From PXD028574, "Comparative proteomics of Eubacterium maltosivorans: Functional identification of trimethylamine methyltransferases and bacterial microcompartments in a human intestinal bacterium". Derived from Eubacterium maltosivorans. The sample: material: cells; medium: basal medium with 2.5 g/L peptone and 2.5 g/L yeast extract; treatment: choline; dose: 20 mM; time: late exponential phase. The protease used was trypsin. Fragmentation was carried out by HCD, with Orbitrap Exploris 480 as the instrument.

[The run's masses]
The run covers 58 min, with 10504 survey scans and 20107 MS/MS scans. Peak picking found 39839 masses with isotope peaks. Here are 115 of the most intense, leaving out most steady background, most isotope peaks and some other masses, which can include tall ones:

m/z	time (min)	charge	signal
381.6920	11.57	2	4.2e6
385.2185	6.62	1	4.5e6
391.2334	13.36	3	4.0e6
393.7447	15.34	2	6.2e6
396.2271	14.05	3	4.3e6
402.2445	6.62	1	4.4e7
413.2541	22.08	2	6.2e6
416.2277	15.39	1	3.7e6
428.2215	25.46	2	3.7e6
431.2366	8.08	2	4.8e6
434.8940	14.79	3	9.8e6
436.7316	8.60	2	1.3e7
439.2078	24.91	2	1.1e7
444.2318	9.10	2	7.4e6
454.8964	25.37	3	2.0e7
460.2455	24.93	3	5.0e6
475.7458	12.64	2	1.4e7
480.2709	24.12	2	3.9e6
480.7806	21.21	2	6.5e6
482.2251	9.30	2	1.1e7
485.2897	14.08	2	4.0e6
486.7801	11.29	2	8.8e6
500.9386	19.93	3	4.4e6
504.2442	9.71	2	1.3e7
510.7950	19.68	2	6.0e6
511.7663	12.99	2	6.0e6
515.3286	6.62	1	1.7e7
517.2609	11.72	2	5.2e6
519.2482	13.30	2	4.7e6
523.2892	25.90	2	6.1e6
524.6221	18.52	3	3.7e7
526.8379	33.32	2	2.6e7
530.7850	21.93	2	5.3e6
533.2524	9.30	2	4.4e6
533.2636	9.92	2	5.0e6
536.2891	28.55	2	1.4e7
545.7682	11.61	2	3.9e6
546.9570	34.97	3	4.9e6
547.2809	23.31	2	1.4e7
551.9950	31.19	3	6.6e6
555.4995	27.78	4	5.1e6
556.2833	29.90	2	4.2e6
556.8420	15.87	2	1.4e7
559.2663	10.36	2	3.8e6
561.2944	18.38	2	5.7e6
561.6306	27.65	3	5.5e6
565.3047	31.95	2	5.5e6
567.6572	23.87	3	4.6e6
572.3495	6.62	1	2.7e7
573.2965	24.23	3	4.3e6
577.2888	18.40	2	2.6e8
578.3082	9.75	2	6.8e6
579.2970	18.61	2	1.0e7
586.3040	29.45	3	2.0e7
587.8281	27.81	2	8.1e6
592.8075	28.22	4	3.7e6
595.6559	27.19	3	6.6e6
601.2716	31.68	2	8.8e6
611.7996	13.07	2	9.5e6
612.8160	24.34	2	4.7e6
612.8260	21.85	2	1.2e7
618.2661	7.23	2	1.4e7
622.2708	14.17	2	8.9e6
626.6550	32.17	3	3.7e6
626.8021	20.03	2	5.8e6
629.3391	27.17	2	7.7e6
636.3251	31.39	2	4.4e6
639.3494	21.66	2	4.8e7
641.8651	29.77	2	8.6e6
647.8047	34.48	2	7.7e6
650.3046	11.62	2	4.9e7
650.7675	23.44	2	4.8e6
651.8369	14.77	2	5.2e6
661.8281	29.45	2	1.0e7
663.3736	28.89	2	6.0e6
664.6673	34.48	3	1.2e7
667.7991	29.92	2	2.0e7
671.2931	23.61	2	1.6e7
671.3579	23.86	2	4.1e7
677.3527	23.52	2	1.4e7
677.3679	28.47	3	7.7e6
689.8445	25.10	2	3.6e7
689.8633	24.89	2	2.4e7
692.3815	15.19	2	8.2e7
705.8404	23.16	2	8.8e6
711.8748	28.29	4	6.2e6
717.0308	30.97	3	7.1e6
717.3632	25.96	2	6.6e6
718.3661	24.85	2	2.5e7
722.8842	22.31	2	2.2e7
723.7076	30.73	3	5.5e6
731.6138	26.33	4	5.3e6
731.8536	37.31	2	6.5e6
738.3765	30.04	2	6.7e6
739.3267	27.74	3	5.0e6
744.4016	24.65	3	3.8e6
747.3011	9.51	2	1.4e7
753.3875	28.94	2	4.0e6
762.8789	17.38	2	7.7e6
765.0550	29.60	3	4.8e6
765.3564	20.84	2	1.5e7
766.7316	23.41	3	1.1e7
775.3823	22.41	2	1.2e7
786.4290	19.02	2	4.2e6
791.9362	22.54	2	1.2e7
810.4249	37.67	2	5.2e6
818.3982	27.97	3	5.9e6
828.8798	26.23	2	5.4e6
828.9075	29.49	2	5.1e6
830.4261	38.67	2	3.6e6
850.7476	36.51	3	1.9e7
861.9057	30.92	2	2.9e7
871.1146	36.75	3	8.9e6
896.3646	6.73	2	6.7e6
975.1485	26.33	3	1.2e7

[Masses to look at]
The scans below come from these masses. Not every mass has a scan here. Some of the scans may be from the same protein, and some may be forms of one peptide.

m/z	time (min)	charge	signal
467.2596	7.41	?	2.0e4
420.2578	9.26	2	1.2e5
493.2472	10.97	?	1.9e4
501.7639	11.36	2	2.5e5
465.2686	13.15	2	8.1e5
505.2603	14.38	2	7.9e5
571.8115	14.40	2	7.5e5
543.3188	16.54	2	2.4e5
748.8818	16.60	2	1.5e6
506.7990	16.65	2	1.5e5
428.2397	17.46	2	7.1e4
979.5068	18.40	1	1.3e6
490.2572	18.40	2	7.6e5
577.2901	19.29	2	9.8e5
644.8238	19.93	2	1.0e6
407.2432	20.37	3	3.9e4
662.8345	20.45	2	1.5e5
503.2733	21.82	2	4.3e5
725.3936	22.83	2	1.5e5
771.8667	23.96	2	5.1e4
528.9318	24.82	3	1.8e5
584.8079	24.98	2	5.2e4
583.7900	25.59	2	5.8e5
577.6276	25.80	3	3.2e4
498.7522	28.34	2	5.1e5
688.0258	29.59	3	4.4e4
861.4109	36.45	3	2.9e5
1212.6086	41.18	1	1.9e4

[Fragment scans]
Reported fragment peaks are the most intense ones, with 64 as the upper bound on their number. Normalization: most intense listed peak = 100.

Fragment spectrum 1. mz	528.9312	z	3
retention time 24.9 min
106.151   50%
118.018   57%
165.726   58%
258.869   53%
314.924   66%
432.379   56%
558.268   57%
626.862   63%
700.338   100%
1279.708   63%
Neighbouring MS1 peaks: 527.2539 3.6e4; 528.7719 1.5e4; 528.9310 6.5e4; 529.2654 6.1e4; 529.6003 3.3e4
Fragment matches:
b4: 558.268
y6: 700.338
Peptide candidates: {"KEWNEVVDGHFPK": 0.60}

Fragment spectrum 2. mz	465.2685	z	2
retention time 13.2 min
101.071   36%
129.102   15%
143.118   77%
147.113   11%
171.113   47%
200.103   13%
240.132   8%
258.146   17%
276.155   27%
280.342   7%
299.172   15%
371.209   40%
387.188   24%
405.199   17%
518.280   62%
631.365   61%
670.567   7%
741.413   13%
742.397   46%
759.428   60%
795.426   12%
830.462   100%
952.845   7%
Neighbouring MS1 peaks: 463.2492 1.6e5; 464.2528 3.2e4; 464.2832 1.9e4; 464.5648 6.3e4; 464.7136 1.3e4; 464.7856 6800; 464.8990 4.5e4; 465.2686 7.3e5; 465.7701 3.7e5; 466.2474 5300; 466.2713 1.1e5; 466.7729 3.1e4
Fragment matches:
imm. Q: 101.071
y1-H2O: 129.102
a2: 143.118
y1: 147.113
b2: 171.113
internal-AQ: 200.103
y2-H2O: 258.146
y2: 276.155
b3: 299.172
y6-H2O²⁺: 371.209
y3-H2O: 387.188
y3: 405.199
y4: 518.280
y5: 631.365
y6-H2O: 741.413
y6-NH3: 742.397
y6: 759.428
y7: 830.462
Peptide candidates: {"VAQILEEK": 0.99}

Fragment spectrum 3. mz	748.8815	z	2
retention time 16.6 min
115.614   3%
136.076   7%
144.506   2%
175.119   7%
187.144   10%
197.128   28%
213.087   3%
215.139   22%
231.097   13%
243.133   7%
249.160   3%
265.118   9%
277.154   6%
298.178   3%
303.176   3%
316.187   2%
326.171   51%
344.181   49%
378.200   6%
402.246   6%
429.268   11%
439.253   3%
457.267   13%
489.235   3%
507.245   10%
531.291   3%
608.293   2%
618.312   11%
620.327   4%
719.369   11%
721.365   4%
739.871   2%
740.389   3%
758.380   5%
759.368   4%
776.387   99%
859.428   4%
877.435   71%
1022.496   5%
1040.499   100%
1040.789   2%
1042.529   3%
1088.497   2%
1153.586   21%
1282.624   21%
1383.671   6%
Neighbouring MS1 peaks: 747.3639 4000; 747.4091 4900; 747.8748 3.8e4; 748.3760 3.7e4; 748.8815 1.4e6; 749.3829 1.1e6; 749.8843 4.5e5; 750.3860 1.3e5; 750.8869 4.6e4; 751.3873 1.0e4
Fragment matches: none
Peptide candidates: unidentified

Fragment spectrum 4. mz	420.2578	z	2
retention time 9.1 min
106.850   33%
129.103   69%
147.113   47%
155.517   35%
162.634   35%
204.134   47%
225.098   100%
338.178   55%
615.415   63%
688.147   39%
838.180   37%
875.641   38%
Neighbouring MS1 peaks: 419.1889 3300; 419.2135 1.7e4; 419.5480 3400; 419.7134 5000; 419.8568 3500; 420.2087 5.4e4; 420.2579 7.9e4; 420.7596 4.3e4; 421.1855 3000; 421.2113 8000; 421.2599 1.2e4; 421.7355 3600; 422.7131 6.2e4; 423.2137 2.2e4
Fragment matches:
y1-H2O: 129.103
y1: 147.113
b2: 225.098
b3: 338.178
y5: 615.415
Peptide candidates: {"SHILNKK": 0.55}

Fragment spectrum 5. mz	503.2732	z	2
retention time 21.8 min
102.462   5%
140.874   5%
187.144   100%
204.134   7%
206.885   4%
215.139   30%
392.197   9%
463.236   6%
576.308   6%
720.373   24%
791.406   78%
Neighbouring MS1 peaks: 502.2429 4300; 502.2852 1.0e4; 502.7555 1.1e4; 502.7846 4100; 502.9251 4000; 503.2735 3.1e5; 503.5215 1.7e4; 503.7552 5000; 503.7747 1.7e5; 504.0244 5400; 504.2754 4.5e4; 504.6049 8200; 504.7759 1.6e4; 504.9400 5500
Fragment matches:
a2: 187.144
y2: 204.134
b2: 215.139
y4: 392.197
y5: 463.236
y6: 576.308
y8: 720.373
y9: 791.406
Peptide candidates: {"TLAGSLAGMGK": 0.99}

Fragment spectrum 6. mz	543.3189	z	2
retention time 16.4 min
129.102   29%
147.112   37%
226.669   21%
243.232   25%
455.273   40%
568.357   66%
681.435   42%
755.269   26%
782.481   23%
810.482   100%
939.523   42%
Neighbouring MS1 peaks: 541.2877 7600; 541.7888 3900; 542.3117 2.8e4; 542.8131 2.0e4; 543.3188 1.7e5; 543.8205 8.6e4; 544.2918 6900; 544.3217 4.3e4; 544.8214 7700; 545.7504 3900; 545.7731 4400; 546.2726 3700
Fragment matches:
y1-H2O: 129.102
y1: 147.112
b4: 455.273
b5: 568.357
b6: 681.435
a7: 782.481
b7: 810.482
b8: 939.523
Peptide candidates: {"RVAQILEEK": 0.99}

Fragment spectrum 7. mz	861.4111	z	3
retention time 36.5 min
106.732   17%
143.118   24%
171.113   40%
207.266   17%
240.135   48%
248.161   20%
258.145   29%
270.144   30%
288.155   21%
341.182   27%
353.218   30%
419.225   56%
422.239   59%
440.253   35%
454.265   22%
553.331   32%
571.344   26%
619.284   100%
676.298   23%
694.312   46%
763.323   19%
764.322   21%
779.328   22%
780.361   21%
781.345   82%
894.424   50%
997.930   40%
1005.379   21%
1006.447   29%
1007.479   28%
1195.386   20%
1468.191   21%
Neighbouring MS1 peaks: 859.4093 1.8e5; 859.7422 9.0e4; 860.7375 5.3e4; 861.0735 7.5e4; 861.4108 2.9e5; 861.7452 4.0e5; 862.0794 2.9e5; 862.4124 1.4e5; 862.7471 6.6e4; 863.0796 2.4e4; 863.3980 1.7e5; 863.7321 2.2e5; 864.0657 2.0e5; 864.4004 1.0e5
Fragment matches: none
Peptide candidates: no confident match

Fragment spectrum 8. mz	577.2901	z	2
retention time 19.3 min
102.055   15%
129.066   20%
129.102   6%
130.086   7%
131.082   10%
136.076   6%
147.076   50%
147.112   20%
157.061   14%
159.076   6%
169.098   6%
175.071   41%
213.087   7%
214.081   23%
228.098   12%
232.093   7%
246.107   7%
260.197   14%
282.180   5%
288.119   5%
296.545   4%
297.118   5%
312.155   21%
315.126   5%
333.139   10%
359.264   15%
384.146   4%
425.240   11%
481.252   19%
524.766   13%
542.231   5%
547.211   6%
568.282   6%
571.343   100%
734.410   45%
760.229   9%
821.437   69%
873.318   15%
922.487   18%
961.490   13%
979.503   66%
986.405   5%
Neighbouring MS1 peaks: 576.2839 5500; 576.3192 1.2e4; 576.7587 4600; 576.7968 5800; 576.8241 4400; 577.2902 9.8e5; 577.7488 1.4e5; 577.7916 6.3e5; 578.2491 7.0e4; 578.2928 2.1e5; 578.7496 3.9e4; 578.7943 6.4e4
Fragment matches:
y1-H2O: 129.102
y1-NH3: 130.086
internal-GT-CO: 131.082
imm. Y: 136.076
a2: 147.076
y1: 147.112
b2-H2O: 157.061
internal-GT: 159.076
b2: 175.071
internal-PD: 213.087
b3-H2O: 214.081
internal-SGT-H2O: 228.098
b3: 232.093
internal-SGT: 246.107
y2: 260.197
internal-PDV: 312.155
b4-H2O: 315.126
b4: 333.139
y3: 359.264
internal-PDVL: 425.240
y9-H2O²⁺: 481.252
y10-H2O²⁺: 524.766
precursor-H2O²⁺: 568.282
y5: 571.343
y6: 734.410
y7: 821.437
y8: 922.487
y9-H2O: 961.490
y9: 979.503
Peptide candidates: {"SSGTSYPDVLK": 0.99}

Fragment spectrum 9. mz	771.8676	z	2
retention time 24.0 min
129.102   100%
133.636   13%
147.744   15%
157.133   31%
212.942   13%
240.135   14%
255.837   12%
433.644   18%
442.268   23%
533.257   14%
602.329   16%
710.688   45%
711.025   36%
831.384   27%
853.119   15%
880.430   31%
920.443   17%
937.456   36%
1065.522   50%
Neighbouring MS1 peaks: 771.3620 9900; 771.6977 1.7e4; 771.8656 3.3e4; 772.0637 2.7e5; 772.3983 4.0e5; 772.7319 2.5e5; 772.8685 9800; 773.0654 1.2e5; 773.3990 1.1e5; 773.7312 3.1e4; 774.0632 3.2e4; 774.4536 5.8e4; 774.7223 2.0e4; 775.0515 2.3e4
Fragment matches: none
Peptide candidates: not identified

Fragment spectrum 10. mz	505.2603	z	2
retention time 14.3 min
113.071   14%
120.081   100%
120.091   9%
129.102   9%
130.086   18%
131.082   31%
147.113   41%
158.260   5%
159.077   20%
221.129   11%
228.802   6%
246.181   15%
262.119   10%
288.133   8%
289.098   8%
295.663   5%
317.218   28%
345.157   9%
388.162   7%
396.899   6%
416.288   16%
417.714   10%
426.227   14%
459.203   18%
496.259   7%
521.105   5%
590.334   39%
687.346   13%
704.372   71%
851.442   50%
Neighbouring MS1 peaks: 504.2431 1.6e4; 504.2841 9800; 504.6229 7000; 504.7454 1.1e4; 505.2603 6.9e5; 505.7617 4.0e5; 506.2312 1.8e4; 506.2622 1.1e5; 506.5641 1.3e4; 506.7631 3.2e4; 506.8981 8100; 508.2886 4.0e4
Fragment matches:
imm. F: 120.081
y1-H2O: 129.102
y1-NH3: 130.086
a2: 131.082
y1: 147.113
b2: 159.077
y2: 246.181
internal-FN: 262.119
b3-H2O: 288.133
internal-NC(+71.04): 289.098
y3: 317.218
internal-C(+71.04)VA: 345.157
internal-NC(+71.04)V: 388.162
y4: 416.288
y7-NH3²⁺: 417.714
y7²⁺: 426.227
internal-NC(+71.04)VA: 459.203
precursor-H2O²⁺: 496.259
y5: 590.334
y6-NH3: 687.346
y6: 704.372
y7: 851.442
Peptide candidates: {"GTFNC(+71.04)VAVK": 0.90}

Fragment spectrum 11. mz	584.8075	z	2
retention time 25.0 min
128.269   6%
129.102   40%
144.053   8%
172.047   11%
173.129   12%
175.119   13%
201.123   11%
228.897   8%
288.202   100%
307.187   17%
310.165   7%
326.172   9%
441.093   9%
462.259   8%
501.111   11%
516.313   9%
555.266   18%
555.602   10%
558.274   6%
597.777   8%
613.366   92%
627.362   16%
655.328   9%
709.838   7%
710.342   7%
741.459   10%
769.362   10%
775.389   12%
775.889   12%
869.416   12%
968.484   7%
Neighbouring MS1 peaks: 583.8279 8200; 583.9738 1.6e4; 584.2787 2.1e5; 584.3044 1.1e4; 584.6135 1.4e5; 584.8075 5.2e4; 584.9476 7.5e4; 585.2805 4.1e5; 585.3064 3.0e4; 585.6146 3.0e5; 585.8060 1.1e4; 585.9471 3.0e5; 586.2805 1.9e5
Fragment matches: none
Peptide candidates: none found

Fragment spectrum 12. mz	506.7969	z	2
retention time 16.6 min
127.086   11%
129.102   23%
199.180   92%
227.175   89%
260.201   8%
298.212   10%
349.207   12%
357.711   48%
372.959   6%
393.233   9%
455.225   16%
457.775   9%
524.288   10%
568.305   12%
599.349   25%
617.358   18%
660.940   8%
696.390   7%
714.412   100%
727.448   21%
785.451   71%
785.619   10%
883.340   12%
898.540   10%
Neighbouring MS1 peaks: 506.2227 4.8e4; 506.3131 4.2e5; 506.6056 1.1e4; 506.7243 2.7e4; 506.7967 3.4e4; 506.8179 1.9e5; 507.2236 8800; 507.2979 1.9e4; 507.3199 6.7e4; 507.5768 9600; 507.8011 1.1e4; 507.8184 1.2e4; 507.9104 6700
Fragment matches: none
Peptide candidates: unassigned
Part of the spectrum fits: LLAPGTQAIK, charge 2, m/z 506.31; its peaks: b2 227.175, b3 298.212, y6 617.358, y7 714.412, y8 785.451, y9 898.540

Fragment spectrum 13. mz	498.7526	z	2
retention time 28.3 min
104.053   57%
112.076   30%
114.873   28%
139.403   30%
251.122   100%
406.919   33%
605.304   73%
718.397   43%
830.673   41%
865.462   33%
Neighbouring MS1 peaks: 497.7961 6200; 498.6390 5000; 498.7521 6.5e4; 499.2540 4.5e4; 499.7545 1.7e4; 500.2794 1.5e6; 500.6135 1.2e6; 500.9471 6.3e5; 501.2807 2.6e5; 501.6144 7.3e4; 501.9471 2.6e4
Fragment matches:
imm. M: 104.053
a2: 251.122
y5: 605.304
y6: 718.397
y7: 865.462
Peptide candidates: {"MFLGTNWK": 0.90}

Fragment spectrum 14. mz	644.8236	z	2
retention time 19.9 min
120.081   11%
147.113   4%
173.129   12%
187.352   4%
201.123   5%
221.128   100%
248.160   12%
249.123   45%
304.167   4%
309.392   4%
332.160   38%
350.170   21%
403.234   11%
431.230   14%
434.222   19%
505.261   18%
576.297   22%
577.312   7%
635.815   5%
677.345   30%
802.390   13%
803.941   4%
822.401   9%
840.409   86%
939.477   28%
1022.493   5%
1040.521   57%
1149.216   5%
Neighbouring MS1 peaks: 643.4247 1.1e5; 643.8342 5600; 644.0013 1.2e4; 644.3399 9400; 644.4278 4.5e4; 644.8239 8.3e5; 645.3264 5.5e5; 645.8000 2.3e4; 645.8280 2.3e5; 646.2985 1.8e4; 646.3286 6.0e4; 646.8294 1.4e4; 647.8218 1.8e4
Fragment matches:
imm. F: 120.081
y1: 147.113
internal-TV-CO: 173.129
internal-TV: 201.123
a2: 221.128
y2: 248.160
b2: 249.123
b3-H2O: 332.160
b3: 350.170
b4-H2O: 431.230
y4: 434.222
y5: 505.261
y6: 576.297
precursor-H2O²⁺: 635.815
y7: 677.345
y8-H2O: 822.401
y8: 840.409
y9: 939.477
y10: 1040.521
Peptide candidates: {"TFTVYTAAGETK": 0.99}

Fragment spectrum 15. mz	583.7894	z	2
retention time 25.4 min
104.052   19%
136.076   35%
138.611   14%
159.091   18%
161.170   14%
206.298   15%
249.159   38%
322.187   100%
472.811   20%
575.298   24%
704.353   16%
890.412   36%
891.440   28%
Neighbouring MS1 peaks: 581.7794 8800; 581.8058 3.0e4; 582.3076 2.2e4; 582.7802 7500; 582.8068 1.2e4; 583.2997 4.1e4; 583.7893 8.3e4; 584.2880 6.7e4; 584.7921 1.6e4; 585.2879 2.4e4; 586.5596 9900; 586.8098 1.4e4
Fragment matches:
imm. Y: 136.076
imm. W: 159.091
a2: 249.159
y5: 575.298
y6: 704.353
y7: 890.412
b7: 891.440
Peptide candidates: {"LYWEAVEEK": 0.99}

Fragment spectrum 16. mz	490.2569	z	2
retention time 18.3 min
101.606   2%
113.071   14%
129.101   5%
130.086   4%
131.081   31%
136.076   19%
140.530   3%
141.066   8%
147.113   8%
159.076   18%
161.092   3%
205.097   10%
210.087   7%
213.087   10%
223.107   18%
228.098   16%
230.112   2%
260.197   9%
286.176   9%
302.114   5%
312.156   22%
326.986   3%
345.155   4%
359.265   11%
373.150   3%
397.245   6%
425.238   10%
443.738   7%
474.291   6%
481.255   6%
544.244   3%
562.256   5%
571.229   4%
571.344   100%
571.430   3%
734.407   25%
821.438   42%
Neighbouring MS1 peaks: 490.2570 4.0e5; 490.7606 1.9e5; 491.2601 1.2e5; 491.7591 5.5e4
Against scan 8, this peptide measures about 174.07 Da lighter. The peaks in common include scan 8's y1, y2, y3, y5, y6 and y7. Shifted by that mass: that scan's b4 to 159.076 (b2 here).
Fragment matches:
y1-H2O: 129.101
y1-NH3: 130.086
a2: 131.081
imm. Y: 136.076
b2-H2O: 141.066
y1: 147.113
b2: 159.076
internal-PD: 213.087
b3-H2O: 228.098
y2: 260.197
y5²⁺: 286.176
internal-PDV: 312.156
y3: 359.265
internal-PDVL: 425.238
y4: 474.291
precursor-H2O²⁺: 481.255
y5: 571.344
y6: 734.407
y7: 821.438
Peptide candidates: {"GTSYPDVLK": 0.99}

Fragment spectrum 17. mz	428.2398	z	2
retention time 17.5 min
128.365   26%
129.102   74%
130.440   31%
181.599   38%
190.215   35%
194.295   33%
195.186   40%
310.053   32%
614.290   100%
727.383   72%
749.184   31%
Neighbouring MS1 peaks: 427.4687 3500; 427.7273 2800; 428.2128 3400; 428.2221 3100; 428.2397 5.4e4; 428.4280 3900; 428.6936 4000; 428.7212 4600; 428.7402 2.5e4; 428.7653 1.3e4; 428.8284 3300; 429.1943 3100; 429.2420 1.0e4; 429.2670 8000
Fragment matches:
y1-H2O: 129.102
y6: 727.383
Peptide candidates: {"KKSMFSK": 0.60}

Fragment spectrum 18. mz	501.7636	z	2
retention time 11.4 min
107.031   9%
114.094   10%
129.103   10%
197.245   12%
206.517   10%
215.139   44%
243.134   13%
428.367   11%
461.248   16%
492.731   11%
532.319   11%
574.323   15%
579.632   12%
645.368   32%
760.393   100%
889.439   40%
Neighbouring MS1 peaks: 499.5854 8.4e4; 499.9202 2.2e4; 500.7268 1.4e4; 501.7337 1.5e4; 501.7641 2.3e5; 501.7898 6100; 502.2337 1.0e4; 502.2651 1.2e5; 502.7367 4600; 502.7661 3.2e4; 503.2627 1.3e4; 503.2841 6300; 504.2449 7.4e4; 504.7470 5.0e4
Fragment matches:
a2: 215.139
b2: 243.134
y4: 461.248
y5: 574.323
y6: 645.368
y7: 760.393
y8: 889.439
Peptide candidates: {"IEDALNATR": 0.99}

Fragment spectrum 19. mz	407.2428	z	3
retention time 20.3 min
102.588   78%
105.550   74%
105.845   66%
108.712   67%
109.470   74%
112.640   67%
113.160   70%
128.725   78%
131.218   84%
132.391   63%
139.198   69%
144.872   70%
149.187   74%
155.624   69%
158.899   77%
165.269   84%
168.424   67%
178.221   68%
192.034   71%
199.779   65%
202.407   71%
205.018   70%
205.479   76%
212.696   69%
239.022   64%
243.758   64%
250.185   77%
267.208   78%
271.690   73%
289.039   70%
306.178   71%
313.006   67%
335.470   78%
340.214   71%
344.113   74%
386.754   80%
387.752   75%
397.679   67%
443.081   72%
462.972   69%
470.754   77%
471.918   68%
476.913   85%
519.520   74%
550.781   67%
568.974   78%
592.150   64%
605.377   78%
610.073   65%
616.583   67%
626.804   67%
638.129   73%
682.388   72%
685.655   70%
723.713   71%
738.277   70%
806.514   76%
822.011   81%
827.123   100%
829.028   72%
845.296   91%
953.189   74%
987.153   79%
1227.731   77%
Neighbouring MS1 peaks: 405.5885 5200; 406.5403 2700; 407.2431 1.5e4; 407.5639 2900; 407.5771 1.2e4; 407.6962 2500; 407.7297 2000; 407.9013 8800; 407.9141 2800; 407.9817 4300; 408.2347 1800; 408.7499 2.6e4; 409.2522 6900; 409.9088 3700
Fragment matches: none
Peptide candidates: none found

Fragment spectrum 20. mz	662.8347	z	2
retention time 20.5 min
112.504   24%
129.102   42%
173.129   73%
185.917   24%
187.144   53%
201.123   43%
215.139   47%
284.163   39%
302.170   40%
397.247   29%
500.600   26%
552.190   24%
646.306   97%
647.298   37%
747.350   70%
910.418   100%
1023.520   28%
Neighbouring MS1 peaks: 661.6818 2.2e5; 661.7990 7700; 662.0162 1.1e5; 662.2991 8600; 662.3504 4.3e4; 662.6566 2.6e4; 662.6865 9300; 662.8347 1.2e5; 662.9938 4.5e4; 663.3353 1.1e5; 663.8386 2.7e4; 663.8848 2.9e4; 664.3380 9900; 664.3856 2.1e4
Fragment matches:
y1-H2O: 129.102
a2: 173.129
internal-LT-CO: 187.144
b2: 201.123
internal-LT: 215.139
b3-H2O: 284.163
b3: 302.170
b4-H2O: 397.247
y6: 646.306
y7: 747.350
y8: 910.418
Peptide candidates: {"SLTIYTPDGETK": 0.90}

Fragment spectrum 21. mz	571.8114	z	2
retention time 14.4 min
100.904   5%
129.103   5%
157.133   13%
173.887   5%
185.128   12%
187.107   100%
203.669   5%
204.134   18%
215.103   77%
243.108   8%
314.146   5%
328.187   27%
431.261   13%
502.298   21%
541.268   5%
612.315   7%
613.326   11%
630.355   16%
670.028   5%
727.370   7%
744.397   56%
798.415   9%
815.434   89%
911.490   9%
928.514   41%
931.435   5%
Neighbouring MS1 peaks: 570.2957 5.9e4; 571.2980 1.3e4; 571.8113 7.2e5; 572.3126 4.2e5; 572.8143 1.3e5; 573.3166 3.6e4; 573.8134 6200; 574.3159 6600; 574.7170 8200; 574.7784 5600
Fragment matches:
y1-H2O: 129.103
internal-LA-CO: 157.133
internal-LA: 185.128
a2: 187.107
y2: 204.134
b2: 215.103
internal-NQ: 243.108
internal-ANQ: 314.146
b3: 328.187
y4: 431.261
y5: 502.298
y6-NH3: 613.326
y6: 630.355
y7-NH3: 727.370
y7: 744.397
y8-NH3: 798.415
y8: 815.434
y9-NH3: 911.490
y9: 928.514
Peptide candidates: {"DVLANQANLGK": 0.99}

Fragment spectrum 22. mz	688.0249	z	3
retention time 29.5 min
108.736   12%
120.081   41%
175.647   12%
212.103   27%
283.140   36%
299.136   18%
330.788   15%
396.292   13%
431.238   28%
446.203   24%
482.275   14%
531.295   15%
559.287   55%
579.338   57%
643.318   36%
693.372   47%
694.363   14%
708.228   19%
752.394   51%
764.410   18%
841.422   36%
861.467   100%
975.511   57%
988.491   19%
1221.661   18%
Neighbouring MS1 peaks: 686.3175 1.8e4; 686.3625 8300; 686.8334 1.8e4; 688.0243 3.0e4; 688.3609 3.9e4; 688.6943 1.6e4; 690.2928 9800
Fragment matches: none
Peptide candidates: unassigned

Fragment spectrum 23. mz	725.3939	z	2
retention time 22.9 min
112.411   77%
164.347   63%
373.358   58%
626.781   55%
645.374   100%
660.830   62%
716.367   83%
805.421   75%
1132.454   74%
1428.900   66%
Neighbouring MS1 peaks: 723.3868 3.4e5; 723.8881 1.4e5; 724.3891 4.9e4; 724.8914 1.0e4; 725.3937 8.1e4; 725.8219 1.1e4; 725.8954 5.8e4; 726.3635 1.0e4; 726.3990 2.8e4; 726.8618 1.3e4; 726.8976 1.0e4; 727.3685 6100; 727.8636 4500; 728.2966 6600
Fragment matches:
y6: 645.374
b6: 805.421
Peptide candidates: {"KYRIEDALNATR": 0.60}

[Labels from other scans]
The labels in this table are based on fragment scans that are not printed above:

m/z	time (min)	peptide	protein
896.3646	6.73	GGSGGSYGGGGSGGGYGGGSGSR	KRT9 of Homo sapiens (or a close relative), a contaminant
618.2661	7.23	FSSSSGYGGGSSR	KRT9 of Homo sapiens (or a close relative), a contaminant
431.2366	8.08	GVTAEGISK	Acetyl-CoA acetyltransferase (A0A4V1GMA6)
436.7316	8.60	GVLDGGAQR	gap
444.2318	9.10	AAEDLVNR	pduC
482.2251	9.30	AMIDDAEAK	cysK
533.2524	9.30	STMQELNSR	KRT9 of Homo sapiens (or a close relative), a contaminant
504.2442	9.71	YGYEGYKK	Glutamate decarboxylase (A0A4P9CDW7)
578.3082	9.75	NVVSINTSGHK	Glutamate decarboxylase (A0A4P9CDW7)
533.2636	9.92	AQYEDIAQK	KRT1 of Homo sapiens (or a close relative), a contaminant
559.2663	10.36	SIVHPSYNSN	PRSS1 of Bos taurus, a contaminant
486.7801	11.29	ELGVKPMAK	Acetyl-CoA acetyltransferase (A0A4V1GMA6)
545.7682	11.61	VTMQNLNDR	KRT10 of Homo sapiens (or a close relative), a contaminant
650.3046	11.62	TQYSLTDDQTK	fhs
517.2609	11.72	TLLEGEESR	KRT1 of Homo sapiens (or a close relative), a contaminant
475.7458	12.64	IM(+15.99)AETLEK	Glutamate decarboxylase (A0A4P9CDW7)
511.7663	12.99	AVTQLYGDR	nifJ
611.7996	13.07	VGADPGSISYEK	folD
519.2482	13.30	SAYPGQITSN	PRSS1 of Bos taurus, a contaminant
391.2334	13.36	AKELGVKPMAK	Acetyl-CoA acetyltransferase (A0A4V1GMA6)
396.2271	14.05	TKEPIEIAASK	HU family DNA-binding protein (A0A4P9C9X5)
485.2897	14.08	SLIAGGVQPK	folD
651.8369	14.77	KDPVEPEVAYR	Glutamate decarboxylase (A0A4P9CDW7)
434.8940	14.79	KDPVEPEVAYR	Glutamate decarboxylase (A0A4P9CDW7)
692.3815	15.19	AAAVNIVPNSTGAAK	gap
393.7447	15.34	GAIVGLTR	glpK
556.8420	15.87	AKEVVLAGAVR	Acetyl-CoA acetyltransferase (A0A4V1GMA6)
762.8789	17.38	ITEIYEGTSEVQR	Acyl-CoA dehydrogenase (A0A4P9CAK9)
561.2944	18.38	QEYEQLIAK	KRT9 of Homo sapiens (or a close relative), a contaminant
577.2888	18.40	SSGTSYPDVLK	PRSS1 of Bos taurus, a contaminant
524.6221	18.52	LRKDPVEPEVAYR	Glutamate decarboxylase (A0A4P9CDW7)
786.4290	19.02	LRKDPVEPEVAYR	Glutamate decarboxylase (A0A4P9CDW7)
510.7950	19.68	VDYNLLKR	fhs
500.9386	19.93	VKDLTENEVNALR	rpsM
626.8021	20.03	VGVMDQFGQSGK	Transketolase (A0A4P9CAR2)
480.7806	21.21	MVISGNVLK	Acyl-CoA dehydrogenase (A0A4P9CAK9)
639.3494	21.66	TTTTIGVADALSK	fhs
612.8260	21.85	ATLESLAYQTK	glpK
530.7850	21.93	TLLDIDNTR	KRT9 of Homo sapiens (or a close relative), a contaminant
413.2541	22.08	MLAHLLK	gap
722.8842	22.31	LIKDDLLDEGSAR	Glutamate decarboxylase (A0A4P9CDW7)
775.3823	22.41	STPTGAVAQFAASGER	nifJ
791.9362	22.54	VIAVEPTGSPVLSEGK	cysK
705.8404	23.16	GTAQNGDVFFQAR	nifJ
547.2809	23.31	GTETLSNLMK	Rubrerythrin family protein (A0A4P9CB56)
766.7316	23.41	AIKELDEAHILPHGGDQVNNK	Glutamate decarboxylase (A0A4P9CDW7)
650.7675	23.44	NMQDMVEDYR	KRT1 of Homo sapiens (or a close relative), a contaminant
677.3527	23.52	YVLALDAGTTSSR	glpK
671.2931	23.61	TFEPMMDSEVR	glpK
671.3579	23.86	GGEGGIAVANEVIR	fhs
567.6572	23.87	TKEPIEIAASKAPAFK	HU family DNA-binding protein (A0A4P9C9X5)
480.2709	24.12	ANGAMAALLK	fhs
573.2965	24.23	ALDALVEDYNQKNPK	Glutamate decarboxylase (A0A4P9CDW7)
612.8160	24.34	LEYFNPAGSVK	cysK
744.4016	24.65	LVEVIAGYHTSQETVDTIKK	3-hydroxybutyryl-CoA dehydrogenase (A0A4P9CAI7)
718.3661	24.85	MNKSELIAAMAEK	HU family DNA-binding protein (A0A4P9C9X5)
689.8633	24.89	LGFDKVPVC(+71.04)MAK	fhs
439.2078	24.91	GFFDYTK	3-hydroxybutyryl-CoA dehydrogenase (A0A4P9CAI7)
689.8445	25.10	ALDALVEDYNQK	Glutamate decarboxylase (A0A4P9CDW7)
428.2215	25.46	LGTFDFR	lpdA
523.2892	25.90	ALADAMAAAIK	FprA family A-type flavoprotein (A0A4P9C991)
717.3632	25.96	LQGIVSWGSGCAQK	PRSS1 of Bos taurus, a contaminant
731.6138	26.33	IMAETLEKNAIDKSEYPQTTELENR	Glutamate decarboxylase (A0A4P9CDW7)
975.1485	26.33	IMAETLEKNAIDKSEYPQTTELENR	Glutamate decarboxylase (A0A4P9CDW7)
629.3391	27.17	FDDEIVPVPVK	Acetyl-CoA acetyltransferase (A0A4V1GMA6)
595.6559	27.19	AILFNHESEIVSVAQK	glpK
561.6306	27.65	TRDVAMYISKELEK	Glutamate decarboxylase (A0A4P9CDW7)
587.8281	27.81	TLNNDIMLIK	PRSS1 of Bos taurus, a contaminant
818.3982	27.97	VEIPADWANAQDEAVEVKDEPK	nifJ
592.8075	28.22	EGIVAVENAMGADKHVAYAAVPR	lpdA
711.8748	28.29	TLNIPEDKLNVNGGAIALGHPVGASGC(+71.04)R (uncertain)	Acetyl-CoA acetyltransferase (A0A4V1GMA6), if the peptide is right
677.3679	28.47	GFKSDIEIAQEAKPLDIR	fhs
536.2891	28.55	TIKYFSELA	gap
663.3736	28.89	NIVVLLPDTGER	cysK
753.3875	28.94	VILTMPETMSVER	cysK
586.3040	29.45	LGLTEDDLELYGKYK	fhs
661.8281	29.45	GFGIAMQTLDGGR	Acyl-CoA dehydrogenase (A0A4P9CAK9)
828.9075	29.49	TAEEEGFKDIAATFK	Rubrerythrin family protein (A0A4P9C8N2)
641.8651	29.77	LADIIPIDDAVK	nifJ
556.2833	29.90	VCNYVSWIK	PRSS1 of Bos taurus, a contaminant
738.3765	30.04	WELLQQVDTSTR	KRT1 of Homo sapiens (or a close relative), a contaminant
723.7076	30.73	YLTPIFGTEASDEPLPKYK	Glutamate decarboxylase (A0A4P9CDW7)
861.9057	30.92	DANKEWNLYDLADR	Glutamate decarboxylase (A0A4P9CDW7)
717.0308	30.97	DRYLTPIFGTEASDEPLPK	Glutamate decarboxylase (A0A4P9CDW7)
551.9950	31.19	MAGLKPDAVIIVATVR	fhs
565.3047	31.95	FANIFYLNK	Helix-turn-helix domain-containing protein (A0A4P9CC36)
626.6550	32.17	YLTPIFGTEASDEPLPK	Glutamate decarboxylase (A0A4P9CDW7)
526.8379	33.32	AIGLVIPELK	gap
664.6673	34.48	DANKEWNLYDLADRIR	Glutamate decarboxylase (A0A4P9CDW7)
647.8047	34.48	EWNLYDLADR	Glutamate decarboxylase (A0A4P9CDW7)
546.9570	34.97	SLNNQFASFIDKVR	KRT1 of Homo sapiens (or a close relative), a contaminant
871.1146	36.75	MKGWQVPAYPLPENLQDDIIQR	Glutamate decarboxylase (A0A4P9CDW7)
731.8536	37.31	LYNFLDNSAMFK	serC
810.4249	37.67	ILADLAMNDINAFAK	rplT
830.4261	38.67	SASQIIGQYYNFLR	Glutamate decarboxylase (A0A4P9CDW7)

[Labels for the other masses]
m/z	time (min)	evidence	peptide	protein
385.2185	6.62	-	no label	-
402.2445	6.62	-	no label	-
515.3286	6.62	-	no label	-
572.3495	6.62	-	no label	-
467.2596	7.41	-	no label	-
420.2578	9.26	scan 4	SHILNKK (uncertain)	rpmI, if the peptide is right
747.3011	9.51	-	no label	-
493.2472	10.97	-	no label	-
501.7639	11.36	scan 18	IEDALNATR	groL
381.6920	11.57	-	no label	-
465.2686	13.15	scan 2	VAQILEEK	Dihydroxyacetone kinase subunit DhaK (A0A4P9CD33)
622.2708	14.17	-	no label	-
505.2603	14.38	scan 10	GTFNC(+71.04)VAVK	groL
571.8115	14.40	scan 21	DVLANQANLGK	Ferritin-like domain-containing protein (A0A4P9C889)
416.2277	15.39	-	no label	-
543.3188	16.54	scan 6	RVAQILEEK	Dihydroxyacetone kinase subunit DhaK (A0A4P9CD33)
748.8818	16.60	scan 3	no label	-
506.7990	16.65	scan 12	no label	-
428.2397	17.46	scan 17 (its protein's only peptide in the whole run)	KKSMFSK (uncertain)	kdpB, if the peptide is right (rests on one peptide)
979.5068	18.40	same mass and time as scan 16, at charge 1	GTSYPDVLK	PRSS1 of Bos taurus, a contaminant
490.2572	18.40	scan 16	GTSYPDVLK	PRSS1 of Bos taurus, a contaminant
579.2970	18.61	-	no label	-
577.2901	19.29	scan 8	SSGTSYPDVLK	PRSS1 of Bos taurus, a contaminant
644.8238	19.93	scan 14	TFTVYTAAGETK	Trimethylamine methyltransferase (A0A4P9C9U6)
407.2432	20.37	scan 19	no label	-
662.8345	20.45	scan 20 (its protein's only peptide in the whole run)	SLTIYTPDGETK	Trimethylamine methyltransferase (A0A4P9C9T2) (rests on one peptide)
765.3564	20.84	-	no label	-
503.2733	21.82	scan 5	TLAGSLAGMGK	Pyridine nucleotide-disulfide oxidoreductase (A0A4P9C7M9)
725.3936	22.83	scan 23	KYRIEDALNATR (uncertain)	groL, if the peptide is right
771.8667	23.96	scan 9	no label	-
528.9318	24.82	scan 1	KEWNEVVDGHFPK (uncertain)	Ferritin-like domain-containing protein (A0A4P9C889), if the peptide is right
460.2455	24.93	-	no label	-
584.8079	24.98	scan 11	no label	-
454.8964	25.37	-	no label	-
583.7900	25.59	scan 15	LYWEAVEEK	Pyridine nucleotide-disulfide oxidoreductase (A0A4P9C7M9)
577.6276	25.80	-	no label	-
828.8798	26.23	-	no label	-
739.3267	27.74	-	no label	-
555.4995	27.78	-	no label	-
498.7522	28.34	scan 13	MFLGTNWK	Triosephosphate isomerase (A0A4P9CCL6)
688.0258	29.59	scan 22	no label	-
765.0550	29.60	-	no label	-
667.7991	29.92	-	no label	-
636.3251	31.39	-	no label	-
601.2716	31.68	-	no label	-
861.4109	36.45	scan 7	no label	-
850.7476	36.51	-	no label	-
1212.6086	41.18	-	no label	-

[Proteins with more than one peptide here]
- Scans 2 and 6: 2 peptides of Dihydroxyacetone kinase subunit DhaK (CPZ25_014550, A0A4P9CD33). These scans cover residues 279-287 of its 336 residues.
- Scans 5 and 15: 2 peptides of Pyridine nucleotide-disulfide oxidoreductase (CPZ25_009030, A0A4P9C7M9). These scans cover residues 17-27 and 75-83 of its 454 residues.
- Scans 8 and 16: 2 peptides of Serine protease 1 (PRSS1, P00760, Bos taurus), a common contaminant. These scans cover residues 149-159 of its 246 residues.
- Scans 10 and 18: 2 peptides of Chaperonin GroEL (groL, A0A4P9CBZ7). These scans cover residues 267-275 and 394-402 of its 542 residues. Scan 23 may belong here too.